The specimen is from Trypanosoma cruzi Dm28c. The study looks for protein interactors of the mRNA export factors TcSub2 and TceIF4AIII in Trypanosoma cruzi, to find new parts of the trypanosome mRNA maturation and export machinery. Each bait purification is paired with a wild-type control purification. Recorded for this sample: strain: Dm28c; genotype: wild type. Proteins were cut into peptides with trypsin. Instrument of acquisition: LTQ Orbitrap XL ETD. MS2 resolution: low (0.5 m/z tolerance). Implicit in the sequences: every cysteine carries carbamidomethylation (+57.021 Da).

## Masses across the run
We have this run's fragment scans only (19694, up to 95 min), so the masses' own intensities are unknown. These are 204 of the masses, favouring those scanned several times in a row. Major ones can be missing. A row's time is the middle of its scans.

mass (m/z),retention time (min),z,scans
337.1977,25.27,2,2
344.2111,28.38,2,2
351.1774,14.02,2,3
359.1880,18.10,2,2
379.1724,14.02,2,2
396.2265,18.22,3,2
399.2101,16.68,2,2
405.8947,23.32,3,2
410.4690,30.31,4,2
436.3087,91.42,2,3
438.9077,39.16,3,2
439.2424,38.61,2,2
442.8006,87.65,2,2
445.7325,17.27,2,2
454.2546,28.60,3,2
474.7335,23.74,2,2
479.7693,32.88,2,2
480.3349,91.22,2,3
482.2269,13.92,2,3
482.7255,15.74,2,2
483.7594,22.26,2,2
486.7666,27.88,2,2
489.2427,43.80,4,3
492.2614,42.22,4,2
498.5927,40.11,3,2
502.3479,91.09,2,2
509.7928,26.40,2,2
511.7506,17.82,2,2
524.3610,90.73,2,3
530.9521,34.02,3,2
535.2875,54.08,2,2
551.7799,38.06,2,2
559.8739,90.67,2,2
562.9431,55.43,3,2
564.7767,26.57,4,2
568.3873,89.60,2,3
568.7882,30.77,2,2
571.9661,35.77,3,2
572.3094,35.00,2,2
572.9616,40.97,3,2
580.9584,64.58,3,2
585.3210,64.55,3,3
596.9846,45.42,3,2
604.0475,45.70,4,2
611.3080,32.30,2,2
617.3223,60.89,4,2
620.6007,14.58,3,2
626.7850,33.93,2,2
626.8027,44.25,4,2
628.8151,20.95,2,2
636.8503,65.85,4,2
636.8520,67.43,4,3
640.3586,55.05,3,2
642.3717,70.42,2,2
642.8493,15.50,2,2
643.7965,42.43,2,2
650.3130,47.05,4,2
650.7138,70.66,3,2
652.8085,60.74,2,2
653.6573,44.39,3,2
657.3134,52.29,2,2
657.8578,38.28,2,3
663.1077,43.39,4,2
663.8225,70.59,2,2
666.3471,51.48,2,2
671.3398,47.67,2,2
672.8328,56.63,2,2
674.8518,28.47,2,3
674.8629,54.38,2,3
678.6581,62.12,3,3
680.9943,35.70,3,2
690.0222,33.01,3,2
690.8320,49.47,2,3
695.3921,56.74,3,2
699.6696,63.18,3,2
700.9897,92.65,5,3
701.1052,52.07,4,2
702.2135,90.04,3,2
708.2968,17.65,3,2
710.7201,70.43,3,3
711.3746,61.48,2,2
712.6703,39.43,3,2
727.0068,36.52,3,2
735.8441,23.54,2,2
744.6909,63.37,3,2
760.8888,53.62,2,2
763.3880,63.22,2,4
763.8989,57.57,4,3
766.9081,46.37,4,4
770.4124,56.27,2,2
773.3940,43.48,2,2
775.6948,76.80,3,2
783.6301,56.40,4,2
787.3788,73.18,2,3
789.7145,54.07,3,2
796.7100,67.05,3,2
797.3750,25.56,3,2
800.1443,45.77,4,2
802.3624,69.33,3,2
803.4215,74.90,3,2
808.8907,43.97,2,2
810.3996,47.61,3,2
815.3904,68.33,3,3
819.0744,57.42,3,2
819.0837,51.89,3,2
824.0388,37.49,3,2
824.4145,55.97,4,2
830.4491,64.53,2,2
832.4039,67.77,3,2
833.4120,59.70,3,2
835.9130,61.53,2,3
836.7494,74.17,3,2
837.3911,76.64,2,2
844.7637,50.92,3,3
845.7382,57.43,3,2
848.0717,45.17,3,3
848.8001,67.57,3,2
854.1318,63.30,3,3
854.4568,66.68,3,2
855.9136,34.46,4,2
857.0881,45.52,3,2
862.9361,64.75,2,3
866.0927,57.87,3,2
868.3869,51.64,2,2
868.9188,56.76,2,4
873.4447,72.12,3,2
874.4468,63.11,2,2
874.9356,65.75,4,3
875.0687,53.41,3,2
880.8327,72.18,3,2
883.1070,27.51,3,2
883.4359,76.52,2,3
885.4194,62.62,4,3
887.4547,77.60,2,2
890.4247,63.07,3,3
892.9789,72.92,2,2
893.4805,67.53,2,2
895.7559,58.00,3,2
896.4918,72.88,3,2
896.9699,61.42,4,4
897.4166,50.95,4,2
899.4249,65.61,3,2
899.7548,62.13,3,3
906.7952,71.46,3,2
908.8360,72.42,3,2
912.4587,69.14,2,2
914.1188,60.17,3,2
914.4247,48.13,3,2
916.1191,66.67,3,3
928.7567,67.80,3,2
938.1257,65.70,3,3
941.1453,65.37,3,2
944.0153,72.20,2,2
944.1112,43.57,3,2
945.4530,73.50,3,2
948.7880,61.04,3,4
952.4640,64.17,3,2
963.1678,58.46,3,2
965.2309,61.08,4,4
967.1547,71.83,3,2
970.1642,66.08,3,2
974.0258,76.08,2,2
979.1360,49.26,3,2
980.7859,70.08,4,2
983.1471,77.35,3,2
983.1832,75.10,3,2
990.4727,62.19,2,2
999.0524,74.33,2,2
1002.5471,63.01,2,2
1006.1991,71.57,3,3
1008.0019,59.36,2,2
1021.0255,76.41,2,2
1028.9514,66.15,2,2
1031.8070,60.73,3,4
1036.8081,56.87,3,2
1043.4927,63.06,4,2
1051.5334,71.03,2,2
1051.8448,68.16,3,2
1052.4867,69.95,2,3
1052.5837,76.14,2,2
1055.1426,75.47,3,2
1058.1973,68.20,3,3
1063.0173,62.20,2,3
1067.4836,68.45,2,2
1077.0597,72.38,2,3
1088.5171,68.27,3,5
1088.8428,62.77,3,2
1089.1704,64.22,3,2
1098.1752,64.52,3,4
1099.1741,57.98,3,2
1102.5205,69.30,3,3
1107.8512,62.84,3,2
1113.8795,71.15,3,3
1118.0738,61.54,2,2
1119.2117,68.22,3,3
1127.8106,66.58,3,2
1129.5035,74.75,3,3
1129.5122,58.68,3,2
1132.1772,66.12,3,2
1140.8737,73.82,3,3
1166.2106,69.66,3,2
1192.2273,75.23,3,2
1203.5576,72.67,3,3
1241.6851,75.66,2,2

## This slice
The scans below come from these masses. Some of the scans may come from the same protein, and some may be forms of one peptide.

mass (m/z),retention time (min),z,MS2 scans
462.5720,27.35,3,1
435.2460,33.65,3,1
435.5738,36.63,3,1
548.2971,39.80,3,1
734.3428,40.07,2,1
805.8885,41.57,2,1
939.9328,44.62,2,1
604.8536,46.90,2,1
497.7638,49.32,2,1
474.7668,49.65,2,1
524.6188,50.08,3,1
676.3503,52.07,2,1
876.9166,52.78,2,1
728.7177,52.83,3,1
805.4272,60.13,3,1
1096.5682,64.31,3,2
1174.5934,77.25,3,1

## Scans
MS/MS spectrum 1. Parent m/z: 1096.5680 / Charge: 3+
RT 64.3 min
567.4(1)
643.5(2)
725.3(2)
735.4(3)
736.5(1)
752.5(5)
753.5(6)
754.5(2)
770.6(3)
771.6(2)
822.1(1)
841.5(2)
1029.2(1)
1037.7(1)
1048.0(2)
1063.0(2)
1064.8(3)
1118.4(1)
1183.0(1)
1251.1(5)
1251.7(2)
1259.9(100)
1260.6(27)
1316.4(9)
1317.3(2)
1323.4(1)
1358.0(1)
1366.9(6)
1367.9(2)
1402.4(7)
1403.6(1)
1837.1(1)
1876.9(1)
Assignment: ANLWATLPGEGGVTEGGIILSGHTDVVPVDGQK
Confidence: high
Peaks accounted for: b7-H2O = 752.5 | b7-NH3 = 753.5 | b7-NH3 isotope = 754.5 | b7 = 770.6 | b7 isotope = 771.6 | y12 = 1251.7 | y26++ = 1259.9 | y27++ = 1316.4 | y28++ = 1366.9 | y29++ = 1402.4 | b19 = 1837.1

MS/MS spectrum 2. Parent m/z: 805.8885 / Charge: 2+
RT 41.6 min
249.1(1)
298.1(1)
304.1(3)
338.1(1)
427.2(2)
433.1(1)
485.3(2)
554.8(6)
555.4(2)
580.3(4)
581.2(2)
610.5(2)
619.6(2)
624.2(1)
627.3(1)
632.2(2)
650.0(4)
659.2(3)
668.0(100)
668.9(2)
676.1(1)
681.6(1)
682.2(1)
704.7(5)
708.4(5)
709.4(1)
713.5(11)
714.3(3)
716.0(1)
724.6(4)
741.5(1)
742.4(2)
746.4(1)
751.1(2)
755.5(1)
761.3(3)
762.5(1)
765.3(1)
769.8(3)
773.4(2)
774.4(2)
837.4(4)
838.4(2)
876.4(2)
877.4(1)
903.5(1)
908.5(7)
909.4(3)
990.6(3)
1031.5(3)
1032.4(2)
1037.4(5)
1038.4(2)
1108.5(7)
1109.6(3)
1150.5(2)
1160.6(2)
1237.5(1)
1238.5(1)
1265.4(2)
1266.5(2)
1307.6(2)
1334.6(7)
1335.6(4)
Assignment: YLPEAEAEKFEER
Confidence: very high
Peaks accounted for: y2 = 304.1 | y9++ = 554.8 | y4 = 580.3 | y4 isotope = 581.2 | y11++ = 668.0 | y5 = 708.4 | y5 isotope = 709.4 | y12++ = 724.6 | b7 = 774.4 | y6 = 837.4 | y6 isotope = 838.4 | y7 = 908.5 | y7 isotope = 909.4 | b9 = 1031.5 | b9 isotope = 1032.4 | y8 = 1037.4 | y8 isotope = 1038.4 | y9 = 1108.5 | y9 isotope = 1109.6 | a10 = 1150.5 | b11 = 1307.6 | y11 = 1334.6 | y11 isotope = 1335.6

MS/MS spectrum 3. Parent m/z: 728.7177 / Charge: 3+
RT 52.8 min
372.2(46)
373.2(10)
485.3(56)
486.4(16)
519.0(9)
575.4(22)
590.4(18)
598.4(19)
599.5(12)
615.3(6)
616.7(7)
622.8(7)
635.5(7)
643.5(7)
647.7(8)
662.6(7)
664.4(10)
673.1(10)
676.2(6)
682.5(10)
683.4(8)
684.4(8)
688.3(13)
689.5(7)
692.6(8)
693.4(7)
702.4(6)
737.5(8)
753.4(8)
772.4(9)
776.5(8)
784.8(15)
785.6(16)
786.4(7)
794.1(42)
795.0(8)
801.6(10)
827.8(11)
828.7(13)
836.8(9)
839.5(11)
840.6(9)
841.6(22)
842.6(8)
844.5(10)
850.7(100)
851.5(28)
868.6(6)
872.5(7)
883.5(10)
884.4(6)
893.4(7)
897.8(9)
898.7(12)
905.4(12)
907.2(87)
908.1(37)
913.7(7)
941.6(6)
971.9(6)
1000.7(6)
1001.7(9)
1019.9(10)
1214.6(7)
Assignment: ELESAGGKSEDEIQLLIPQK
Confidence: very high
Peaks accounted for: y3 or b3 = 372.2 | y4 = 485.3 | y4 isotope = 486.4 | y5 = 598.4 | b13-H2O++ = 664.4 | b14++ = 737.5 | b8 = 772.4 | b15++ = 794.1 | y15++ = 827.8 | y7 = 839.5 | b16-H2O++ = 841.6 | b16++ = 850.7 | y17++ or b17++ = 907.2 | b12-H2O = 1214.6

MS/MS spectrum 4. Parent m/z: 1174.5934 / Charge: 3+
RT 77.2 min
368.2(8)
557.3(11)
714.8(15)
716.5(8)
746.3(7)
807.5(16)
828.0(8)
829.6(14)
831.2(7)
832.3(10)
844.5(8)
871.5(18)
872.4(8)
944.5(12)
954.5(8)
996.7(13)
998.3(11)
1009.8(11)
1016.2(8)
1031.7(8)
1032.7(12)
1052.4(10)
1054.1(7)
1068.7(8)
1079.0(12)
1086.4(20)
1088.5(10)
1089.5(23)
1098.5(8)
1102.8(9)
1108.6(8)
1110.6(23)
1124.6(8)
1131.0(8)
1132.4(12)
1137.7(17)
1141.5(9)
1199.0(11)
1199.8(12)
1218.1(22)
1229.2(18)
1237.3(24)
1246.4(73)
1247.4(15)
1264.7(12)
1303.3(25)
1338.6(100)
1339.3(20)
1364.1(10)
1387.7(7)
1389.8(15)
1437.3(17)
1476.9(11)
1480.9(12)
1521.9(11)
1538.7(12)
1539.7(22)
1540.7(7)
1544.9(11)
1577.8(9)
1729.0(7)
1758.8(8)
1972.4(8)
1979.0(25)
Assignment: GM[+15.9949]QNLSTVALGPCAVVQGALPEILSQTPESYFK
Confidence: high
Peaks accounted for: y7 = 871.5 | y7 isotope = 872.4 | y17++ = 954.5 | b10 = 1031.7 | y9-H2O = 1068.7 | y9 = 1086.4 | b11 = 1088.5 | y20++ = 1089.5 | y10 = 1199.8 | y22++ = 1218.1 | y23-H2O++ = 1237.3 | y23++ = 1246.4 | y25++ = 1338.6 | y26++ = 1387.7 | b29-H2O++ = 1480.9 | y13 = 1538.7

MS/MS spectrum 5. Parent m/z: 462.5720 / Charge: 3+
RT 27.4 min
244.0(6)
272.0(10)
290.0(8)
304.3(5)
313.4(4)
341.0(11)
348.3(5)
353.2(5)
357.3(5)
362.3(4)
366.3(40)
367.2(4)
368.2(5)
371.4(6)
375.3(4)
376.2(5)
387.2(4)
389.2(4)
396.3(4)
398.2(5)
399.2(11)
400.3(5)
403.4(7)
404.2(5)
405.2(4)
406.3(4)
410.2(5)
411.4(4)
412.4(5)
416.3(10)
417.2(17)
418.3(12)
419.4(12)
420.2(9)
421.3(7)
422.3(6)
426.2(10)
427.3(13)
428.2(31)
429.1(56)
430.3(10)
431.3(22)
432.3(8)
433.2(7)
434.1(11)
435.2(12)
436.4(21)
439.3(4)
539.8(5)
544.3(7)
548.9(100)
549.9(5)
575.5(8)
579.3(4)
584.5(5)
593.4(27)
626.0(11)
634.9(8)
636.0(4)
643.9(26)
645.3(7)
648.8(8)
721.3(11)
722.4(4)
Assignment: VTNHDSSTNGLIK
Confidence: very high
Peaks accounted for: b4-H2O = 434.1 | b4-NH3 = 435.2 | y5 = 544.3 | y11++ = 593.4 | y12++ = 643.9 | y6 = 645.3

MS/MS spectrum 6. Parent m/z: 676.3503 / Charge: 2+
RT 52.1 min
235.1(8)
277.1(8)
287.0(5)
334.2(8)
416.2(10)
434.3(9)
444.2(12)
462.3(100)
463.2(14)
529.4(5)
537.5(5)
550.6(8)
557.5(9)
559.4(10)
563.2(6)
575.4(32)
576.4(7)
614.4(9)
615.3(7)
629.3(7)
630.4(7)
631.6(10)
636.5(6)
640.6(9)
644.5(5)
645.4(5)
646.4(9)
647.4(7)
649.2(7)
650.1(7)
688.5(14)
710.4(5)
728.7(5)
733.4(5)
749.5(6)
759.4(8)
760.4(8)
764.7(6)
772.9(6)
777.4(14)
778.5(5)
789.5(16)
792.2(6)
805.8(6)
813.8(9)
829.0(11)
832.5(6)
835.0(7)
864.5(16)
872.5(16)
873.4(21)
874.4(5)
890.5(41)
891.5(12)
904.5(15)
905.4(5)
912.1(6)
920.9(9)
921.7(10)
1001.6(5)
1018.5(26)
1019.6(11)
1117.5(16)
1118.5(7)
Assignment: AYVNDTLLPSMK
Confidence: very high
Peaks accounted for: b2 = 235.1 | b3 = 334.2 | y4-H2O = 444.2 | y4 = 462.3 | y4 isotope = 463.2 | y10++ = 559.4 | b5 = 563.2 | y5 = 575.4 | y5 isotope = 576.4 | b6-H2O = 646.4 | y6 = 688.5 | a7 = 749.5 | b7-H2O = 759.4 | b7 = 777.4 | b7 isotope = 778.5 | y7 = 789.5 | b8-H2O = 872.5 | b8-NH3 = 873.4 | b8-NH3 isotope = 874.4 | b8 = 890.5 | b8 isotope = 891.5 | y8 = 904.5 | y8 isotope = 905.4 | y9-NH3 = 1001.6 | y9 = 1018.5 | y9 isotope = 1019.6 | y10 = 1117.5 | y10 isotope = 1118.5

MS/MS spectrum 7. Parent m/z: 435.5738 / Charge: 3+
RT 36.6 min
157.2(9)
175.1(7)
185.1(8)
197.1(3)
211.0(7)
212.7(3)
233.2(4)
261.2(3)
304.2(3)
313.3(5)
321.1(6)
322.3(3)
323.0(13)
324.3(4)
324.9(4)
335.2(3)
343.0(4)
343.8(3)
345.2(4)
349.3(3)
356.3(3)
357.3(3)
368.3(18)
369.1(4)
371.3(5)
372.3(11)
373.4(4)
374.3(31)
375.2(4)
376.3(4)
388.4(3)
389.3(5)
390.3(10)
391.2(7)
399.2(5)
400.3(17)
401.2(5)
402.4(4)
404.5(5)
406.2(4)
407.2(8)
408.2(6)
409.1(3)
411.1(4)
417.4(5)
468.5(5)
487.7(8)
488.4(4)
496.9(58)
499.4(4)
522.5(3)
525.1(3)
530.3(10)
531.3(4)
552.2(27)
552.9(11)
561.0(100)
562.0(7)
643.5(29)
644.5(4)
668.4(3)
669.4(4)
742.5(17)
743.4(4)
Assignment: AIQGDGAVARPHL
Confidence: high
Peaks accounted for: a2 or b3++ = 157.2 | b2 = 185.1 | b3 = 313.3 | y11+++ = 374.3 | y10-H2O++ = 487.7 | y10++ = 496.9 | y11++ = 561.0

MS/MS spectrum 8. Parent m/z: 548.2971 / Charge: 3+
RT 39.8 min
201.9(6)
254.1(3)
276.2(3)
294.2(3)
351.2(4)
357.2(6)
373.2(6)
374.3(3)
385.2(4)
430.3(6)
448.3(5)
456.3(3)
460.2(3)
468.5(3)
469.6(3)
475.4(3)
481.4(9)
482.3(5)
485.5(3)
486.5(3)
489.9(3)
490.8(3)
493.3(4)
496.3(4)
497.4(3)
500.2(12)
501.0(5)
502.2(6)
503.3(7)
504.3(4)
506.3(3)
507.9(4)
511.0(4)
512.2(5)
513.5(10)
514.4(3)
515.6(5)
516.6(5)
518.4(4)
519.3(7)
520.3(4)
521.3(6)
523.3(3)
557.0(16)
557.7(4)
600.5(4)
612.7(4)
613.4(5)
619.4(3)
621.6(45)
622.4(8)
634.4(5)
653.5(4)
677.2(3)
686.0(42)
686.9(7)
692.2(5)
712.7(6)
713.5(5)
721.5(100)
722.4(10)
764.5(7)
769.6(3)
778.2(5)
Assignment: SNAEELRENAVVLAK
Confidence: very high
Peaks accounted for: y4 = 430.3 | y13+++ = 481.4 | y9++ = 500.2 | b9-H2O++ or y14-H2O+++ = 513.5 | y10++ = 557.0 | y6 = 600.5 | y11++ = 621.6 | y12++ = 686.0 | y13++ = 721.5

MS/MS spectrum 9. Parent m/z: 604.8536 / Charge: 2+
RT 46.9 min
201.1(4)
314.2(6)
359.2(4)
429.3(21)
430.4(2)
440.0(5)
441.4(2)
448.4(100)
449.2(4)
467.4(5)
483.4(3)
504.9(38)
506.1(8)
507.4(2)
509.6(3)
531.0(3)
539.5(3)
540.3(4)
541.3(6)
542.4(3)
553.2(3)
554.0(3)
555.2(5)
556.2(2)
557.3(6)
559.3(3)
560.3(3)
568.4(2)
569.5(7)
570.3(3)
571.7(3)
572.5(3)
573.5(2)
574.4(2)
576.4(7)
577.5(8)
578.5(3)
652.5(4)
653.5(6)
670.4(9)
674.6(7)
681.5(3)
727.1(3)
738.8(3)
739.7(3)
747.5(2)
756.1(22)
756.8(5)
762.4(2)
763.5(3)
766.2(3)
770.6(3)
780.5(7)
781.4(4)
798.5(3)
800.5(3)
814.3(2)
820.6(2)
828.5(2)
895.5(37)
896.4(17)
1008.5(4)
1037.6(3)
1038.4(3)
Assignment: SILPQLQPGQK
Confidence: very high
Peaks accounted for: b2 = 201.1 | y4 = 429.3 | y4 isotope = 430.4 | y8++ = 448.4 | y9++ = 504.9 | y5-NH3 = 540.3 | y5 = 557.3 | b6 = 652.5 | y6-NH3 = 653.5 | y6 = 670.4 | b7-H2O = 762.4 | b7-NH3 = 763.5 | b7 = 780.5 | y7 = 798.5 | y8 = 895.5 | y8 isotope = 896.4 | y9 = 1008.5

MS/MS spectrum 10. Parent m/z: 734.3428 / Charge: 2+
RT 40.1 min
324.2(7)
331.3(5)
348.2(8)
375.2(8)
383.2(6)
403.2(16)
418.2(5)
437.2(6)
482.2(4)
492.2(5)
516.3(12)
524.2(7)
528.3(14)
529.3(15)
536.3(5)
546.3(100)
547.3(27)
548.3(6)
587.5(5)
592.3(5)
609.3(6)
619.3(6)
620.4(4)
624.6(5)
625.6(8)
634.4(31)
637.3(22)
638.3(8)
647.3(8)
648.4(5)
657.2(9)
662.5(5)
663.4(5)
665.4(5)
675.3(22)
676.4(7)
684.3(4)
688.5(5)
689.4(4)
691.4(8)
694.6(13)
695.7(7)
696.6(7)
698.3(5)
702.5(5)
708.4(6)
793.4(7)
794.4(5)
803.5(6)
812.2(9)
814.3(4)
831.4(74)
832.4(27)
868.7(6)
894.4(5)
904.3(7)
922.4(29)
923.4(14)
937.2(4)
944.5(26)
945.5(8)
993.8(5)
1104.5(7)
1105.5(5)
Assignment: AEYCIVGEPTSNK
Confidence: high
Peaks accounted for: y3 = 348.2 | b4 = 524.2 | y5-H2O = 528.3 | y5-NH3 = 529.3 | y5 = 546.3 | y5 isotope = 547.3 | a5 = 609.3 | b5-H2O = 619.3 | y11++ = 634.4 | b5 = 637.3 | b5 isotope = 638.3 | y6 = 675.3 | y6 isotope = 676.4 | b7 = 793.4 | y8 = 831.4 | y8 isotope = 832.4 | a8 = 894.4 | b8-H2O = 904.3 | b8 = 922.4 | b8 isotope = 923.4 | y9 = 944.5 | y9 isotope = 945.5 | y10 = 1104.5 | y10 isotope = 1105.5

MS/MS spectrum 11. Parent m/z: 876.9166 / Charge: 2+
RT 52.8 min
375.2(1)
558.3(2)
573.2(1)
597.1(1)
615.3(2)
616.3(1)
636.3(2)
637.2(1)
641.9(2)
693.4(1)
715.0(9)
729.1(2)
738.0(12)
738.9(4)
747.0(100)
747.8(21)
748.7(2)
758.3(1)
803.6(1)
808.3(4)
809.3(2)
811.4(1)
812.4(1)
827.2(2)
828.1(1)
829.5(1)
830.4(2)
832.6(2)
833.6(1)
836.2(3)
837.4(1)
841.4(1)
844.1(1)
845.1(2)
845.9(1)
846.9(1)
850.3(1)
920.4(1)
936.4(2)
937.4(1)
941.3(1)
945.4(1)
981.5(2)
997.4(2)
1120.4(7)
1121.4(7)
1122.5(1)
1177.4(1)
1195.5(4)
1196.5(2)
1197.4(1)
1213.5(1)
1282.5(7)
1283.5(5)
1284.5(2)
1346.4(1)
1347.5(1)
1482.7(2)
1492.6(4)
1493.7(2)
Assignment: YEGPSGRSGAASGGSGSIR
Confidence: low
Peaks accounted for: y6-H2O = 558.3 | y7-H2O = 615.3 | b7 = 747.0 | b12 = 1120.4

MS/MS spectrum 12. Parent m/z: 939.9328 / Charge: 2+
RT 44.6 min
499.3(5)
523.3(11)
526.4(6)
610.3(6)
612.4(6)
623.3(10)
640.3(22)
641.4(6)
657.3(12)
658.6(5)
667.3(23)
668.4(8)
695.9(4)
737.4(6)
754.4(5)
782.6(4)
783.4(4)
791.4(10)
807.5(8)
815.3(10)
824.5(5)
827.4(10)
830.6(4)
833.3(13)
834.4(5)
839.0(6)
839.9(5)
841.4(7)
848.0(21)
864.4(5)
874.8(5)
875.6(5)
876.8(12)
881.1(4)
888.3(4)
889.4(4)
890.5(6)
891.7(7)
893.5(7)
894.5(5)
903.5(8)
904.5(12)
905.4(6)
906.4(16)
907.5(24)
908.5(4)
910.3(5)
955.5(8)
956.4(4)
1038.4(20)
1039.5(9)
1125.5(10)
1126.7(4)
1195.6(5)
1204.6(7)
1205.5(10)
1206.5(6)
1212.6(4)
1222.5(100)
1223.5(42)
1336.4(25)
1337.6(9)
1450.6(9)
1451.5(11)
Assignment: AILMNNPSNPCGSNFSR
Confidence: very high
Peaks accounted for: y4 = 523.3 | b5-NH3 = 526.4 | y5 = 610.3 | b6-NH3 = 640.3 | b6-NH3 isotope = 641.4 | b6 = 657.3 | y6 = 667.3 | y6 isotope = 668.4 | b7-NH3 = 737.4 | b7 = 754.4 | y14++ = 791.4 | b8-NH3 = 824.5 | y7 = 827.4 | b8 = 841.4 | y15++ = 848.0 | y16++ = 904.5 | y8-H2O = 906.4 | b9 = 955.5 | b9 isotope = 956.4 | y9 = 1038.4 | y9 isotope = 1039.5 | y10 = 1125.5 | y10 isotope = 1126.7 | b11-NH3 = 1195.6 | y11-H2O = 1204.6 | y11-NH3 = 1205.5 | y11-NH3 isotope = 1206.5 | b11 = 1212.6 | y11 = 1222.5 | y11 isotope = 1223.5 | y13 = 1450.6

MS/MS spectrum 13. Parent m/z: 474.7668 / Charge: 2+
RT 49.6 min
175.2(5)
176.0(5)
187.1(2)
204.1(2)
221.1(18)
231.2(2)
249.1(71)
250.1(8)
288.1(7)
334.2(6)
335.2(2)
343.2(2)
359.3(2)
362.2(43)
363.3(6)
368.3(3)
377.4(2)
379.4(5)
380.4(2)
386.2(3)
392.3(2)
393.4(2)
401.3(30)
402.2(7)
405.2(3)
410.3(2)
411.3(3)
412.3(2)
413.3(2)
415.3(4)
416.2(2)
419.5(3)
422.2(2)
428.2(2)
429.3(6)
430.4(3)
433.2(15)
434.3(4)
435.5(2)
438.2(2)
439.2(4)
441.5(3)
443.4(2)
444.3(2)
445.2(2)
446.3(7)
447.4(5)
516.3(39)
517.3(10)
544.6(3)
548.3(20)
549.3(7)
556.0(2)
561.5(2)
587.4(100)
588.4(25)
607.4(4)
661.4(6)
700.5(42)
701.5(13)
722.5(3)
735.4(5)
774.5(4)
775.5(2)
Assignment: [-17.0265]-QHIADLIR
Confidence: very high
Peaks accounted for: y1 = 175.2 | a2 = 221.1 | b2 = 249.1 | y2 = 288.1 | a3 = 334.2 | b3 = 362.2 | b3 isotope = 363.3 | y3 = 401.3 | y3 isotope = 402.2 | a4 = 405.2 | b4-H2O = 415.3 | b4 = 433.2 | b4 isotope = 434.3 | y4 = 516.3 | y4 isotope = 517.3 | b5 = 548.3 | b5 isotope = 549.3 | y5 = 587.4 | y5 isotope = 588.4 | b6 = 661.4 | y6 = 700.5 | y6 isotope = 701.5 | b7 = 774.5 | b7 isotope = 775.5

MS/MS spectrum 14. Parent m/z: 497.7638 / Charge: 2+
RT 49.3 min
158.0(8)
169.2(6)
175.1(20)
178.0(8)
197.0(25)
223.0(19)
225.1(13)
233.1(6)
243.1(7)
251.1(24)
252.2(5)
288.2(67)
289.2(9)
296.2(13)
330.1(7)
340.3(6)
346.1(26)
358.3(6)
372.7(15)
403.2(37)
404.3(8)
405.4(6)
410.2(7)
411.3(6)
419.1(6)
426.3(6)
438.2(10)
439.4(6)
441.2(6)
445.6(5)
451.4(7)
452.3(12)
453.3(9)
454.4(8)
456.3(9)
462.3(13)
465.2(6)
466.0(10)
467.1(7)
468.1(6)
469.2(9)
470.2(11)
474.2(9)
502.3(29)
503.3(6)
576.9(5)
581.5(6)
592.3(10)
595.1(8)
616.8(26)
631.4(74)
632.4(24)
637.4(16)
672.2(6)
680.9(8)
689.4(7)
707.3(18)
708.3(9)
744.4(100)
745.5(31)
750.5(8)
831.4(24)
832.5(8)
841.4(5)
Assignment: YSLEVDLR
Confidence: very high
Peaks accounted for: y1-NH3 = 158.0 | y1 = 175.1 | a2 = 223.0 | b2-H2O = 233.1 | b2 = 251.1 | y2 = 288.2 | b3-H2O = 346.1 | y6++ = 372.7 | y3 = 403.2 | y3 isotope = 404.3 | a4 = 465.2 | y4 = 502.3 | y4 isotope = 503.3 | b5 = 592.3 | y5 = 631.4 | y5 isotope = 632.4 | b6-H2O = 689.4 | b6 = 707.3 | b6 isotope = 708.3 | y6 = 744.4 | y6 isotope = 745.5 | y7 = 831.4 | y7 isotope = 832.5

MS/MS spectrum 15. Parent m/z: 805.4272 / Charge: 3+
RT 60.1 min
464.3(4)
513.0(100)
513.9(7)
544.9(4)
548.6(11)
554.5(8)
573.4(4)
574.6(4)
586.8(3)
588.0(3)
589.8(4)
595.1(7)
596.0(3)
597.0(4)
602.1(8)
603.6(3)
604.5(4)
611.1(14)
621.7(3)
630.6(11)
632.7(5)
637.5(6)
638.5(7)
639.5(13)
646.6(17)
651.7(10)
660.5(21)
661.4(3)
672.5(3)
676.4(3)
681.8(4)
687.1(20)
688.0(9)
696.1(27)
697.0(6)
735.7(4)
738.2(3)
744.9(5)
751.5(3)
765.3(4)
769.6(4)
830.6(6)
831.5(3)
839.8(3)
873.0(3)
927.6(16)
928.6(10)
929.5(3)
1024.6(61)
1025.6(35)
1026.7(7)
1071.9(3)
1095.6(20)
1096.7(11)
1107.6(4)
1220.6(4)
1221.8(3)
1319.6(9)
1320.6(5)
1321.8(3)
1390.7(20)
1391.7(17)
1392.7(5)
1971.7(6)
Assignment: LSIGDPTHDGNLVAPPSAVDALVR
Confidence: low
Could also be: LSLGDPTHDGNLVAPPSAVDALVR, very low
These differ only by I and L, which have the same mass.
Peaks accounted for, assuming the first: y9++ = 464.3 | y10++ = 513.0 | y11++ = 548.6 | b11++ = 554.5 | y5 = 573.4 | b12-H2O++ or b12-NH3++ = 602.1 | b12++ = 611.1 | b13-H2O++ or b13-NH3++ = 651.7 | b13++ = 660.5 | y6 = 672.5 | b14-H2O++ = 687.1 | b14++ = 696.1 | y8 = 830.6 | y8 isotope = 831.5 | y9 = 927.6 | y9 isotope = 928.6 | y10 = 1024.6 | y10 isotope = 1025.6 | y11 = 1095.6 | y11 isotope = 1096.7 | b12 = 1220.6 | b13 = 1319.6 | b13 isotope = 1320.6 | b14 = 1390.7 | b14 isotope = 1391.7

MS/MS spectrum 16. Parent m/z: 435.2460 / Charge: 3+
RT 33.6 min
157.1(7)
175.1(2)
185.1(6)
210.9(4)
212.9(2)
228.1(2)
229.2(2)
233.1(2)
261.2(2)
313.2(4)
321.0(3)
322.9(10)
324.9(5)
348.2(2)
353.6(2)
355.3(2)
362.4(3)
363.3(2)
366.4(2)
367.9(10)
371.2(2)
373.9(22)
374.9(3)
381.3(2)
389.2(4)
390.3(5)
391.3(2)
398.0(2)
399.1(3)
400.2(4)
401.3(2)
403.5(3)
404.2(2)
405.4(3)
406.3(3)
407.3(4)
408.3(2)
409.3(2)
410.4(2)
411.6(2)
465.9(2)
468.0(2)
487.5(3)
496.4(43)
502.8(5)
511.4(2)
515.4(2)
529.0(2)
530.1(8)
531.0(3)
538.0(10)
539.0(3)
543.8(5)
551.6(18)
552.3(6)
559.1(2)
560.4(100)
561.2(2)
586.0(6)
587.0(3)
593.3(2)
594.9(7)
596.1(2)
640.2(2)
Assignment: AIQGNGAVARPHL
Confidence: very high
Peaks accounted for: b2 = 185.1 | b3 = 313.2 | y11+++ or y7-NH3++ = 373.9 | y10++ = 496.4 | y11-H2O++ or y11-NH3++ = 551.6 | y11++ = 560.4

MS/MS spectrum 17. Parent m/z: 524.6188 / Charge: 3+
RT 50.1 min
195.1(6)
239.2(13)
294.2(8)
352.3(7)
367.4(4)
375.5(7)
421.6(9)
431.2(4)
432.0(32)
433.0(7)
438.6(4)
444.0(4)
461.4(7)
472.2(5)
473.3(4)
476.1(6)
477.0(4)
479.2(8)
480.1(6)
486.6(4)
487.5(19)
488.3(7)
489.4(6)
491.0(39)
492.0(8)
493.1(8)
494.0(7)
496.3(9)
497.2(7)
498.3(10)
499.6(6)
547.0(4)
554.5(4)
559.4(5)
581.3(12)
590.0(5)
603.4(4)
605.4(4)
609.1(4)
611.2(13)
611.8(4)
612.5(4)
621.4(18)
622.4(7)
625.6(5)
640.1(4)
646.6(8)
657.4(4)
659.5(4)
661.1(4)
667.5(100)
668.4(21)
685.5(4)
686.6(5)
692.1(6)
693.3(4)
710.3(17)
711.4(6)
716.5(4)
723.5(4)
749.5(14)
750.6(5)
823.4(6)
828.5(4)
Assignment: THINDEIKDVLFK
Confidence: very high
Peaks accounted for: b2 = 239.2 | y2 = 294.2 | b3 = 352.3 | y7++ = 432.0 | y8-H2O++ = 487.5 | y12+++ = 491.0 | y8++ = 496.3 | b5 = 581.3 | y5-H2O = 603.4 | y10++ = 611.2 | y5 = 621.4 | y5 isotope = 622.4 | y11++ = 667.5 | b6 = 710.3 | b6 isotope = 711.4 | y6 = 749.5 | y6 isotope = 750.6 | b7 = 823.4

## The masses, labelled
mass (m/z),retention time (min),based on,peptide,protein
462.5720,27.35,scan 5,VTNHDSSTNGLIK,Glucose-6-phosphate isomerase (V5DG44)
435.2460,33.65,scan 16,AIQGNGAVARPHL,Glutamamyl carboxypeptidase (V5D9A3)
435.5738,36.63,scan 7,AIQGDGAVARPHL,Glutamamyl carboxypeptidase (V5D9A3) (or a close relative)
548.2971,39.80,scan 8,SNAEELRENAVVLAK,Tyrosine aminotransferase (V5BGG8)
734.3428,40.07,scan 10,AEYCIVGEPTSNK,Glutamamyl carboxypeptidase (V5D9A3)
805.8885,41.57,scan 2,YLPEAEAEKFEER,Glutamamyl carboxypeptidase (V5D9A3)
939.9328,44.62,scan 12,AILMNNPSNPCGSNFSR,Tyrosine aminotransferase (V5BGG8)
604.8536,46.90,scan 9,SILPQLQPGQK,Glucose-6-phosphate isomerase (V5DG44)
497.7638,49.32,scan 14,YSLEVDLR,Glucose-6-phosphate isomerase (V5DG44)
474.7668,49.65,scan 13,[-17.0265]-QHIADLIR,Tyrosine aminotransferase (V5BGG8)
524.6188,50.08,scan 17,THINDEIKDVLFK,Glucose-6-phosphate isomerase (V5DG44)
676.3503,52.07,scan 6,AYVNDTLLPSMK,Glutamamyl carboxypeptidase (V5D9A3)
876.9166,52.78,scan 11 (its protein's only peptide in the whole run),YEGPSGRSGAASGGSGSIR (uncertain),"Uncharacterized protein (A0A2V2UW87), if the peptide is right (rests on one peptide)"
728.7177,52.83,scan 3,ELESAGGKSEDEIQLLIPQK,Glucose-6-phosphate isomerase (V5DG44)
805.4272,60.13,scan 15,LSIGDPTHDGNLVAPPSAVDALVR (I or L uncertain),Tyrosine aminotransferase (V5BGG8)
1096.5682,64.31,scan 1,ANLWATLPGEGGVTEGGIILSGHTDVVPVDGQK,Glutamamyl carboxypeptidase (V5D9A3)
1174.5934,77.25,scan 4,GM[+15.9949]QNLSTVALGPCAVVQGALPEILSQTPESYFK,Tyrosine aminotransferase (V5BGG8)

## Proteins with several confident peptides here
- Scans 1, 2, 6, 7, 10 and 16: 6 peptides of Glutamamyl carboxypeptidase (TCDM_07976, V5D9A3). These scans cover residues 50-82, 157-169, 263-275, 278-289 and 382-394 of its 394 residues. 1 of the peptides could also come from a close relative.
- Scans 3, 5, 9, 14 and 17: 5 peptides of Glucose-6-phosphate isomerase (TCDM_05039, V5DG44). These scans cover residues 86-93, 107-119, 500-519 and 577-600 of its 608 residues.
- Scans 4, 8, 12, 13 and 15: 5 peptides of Tyrosine aminotransferase (TCDM_06595, V5BGG8). These scans cover residues 39-62, 179-203 and 275-322 of its 412 residues.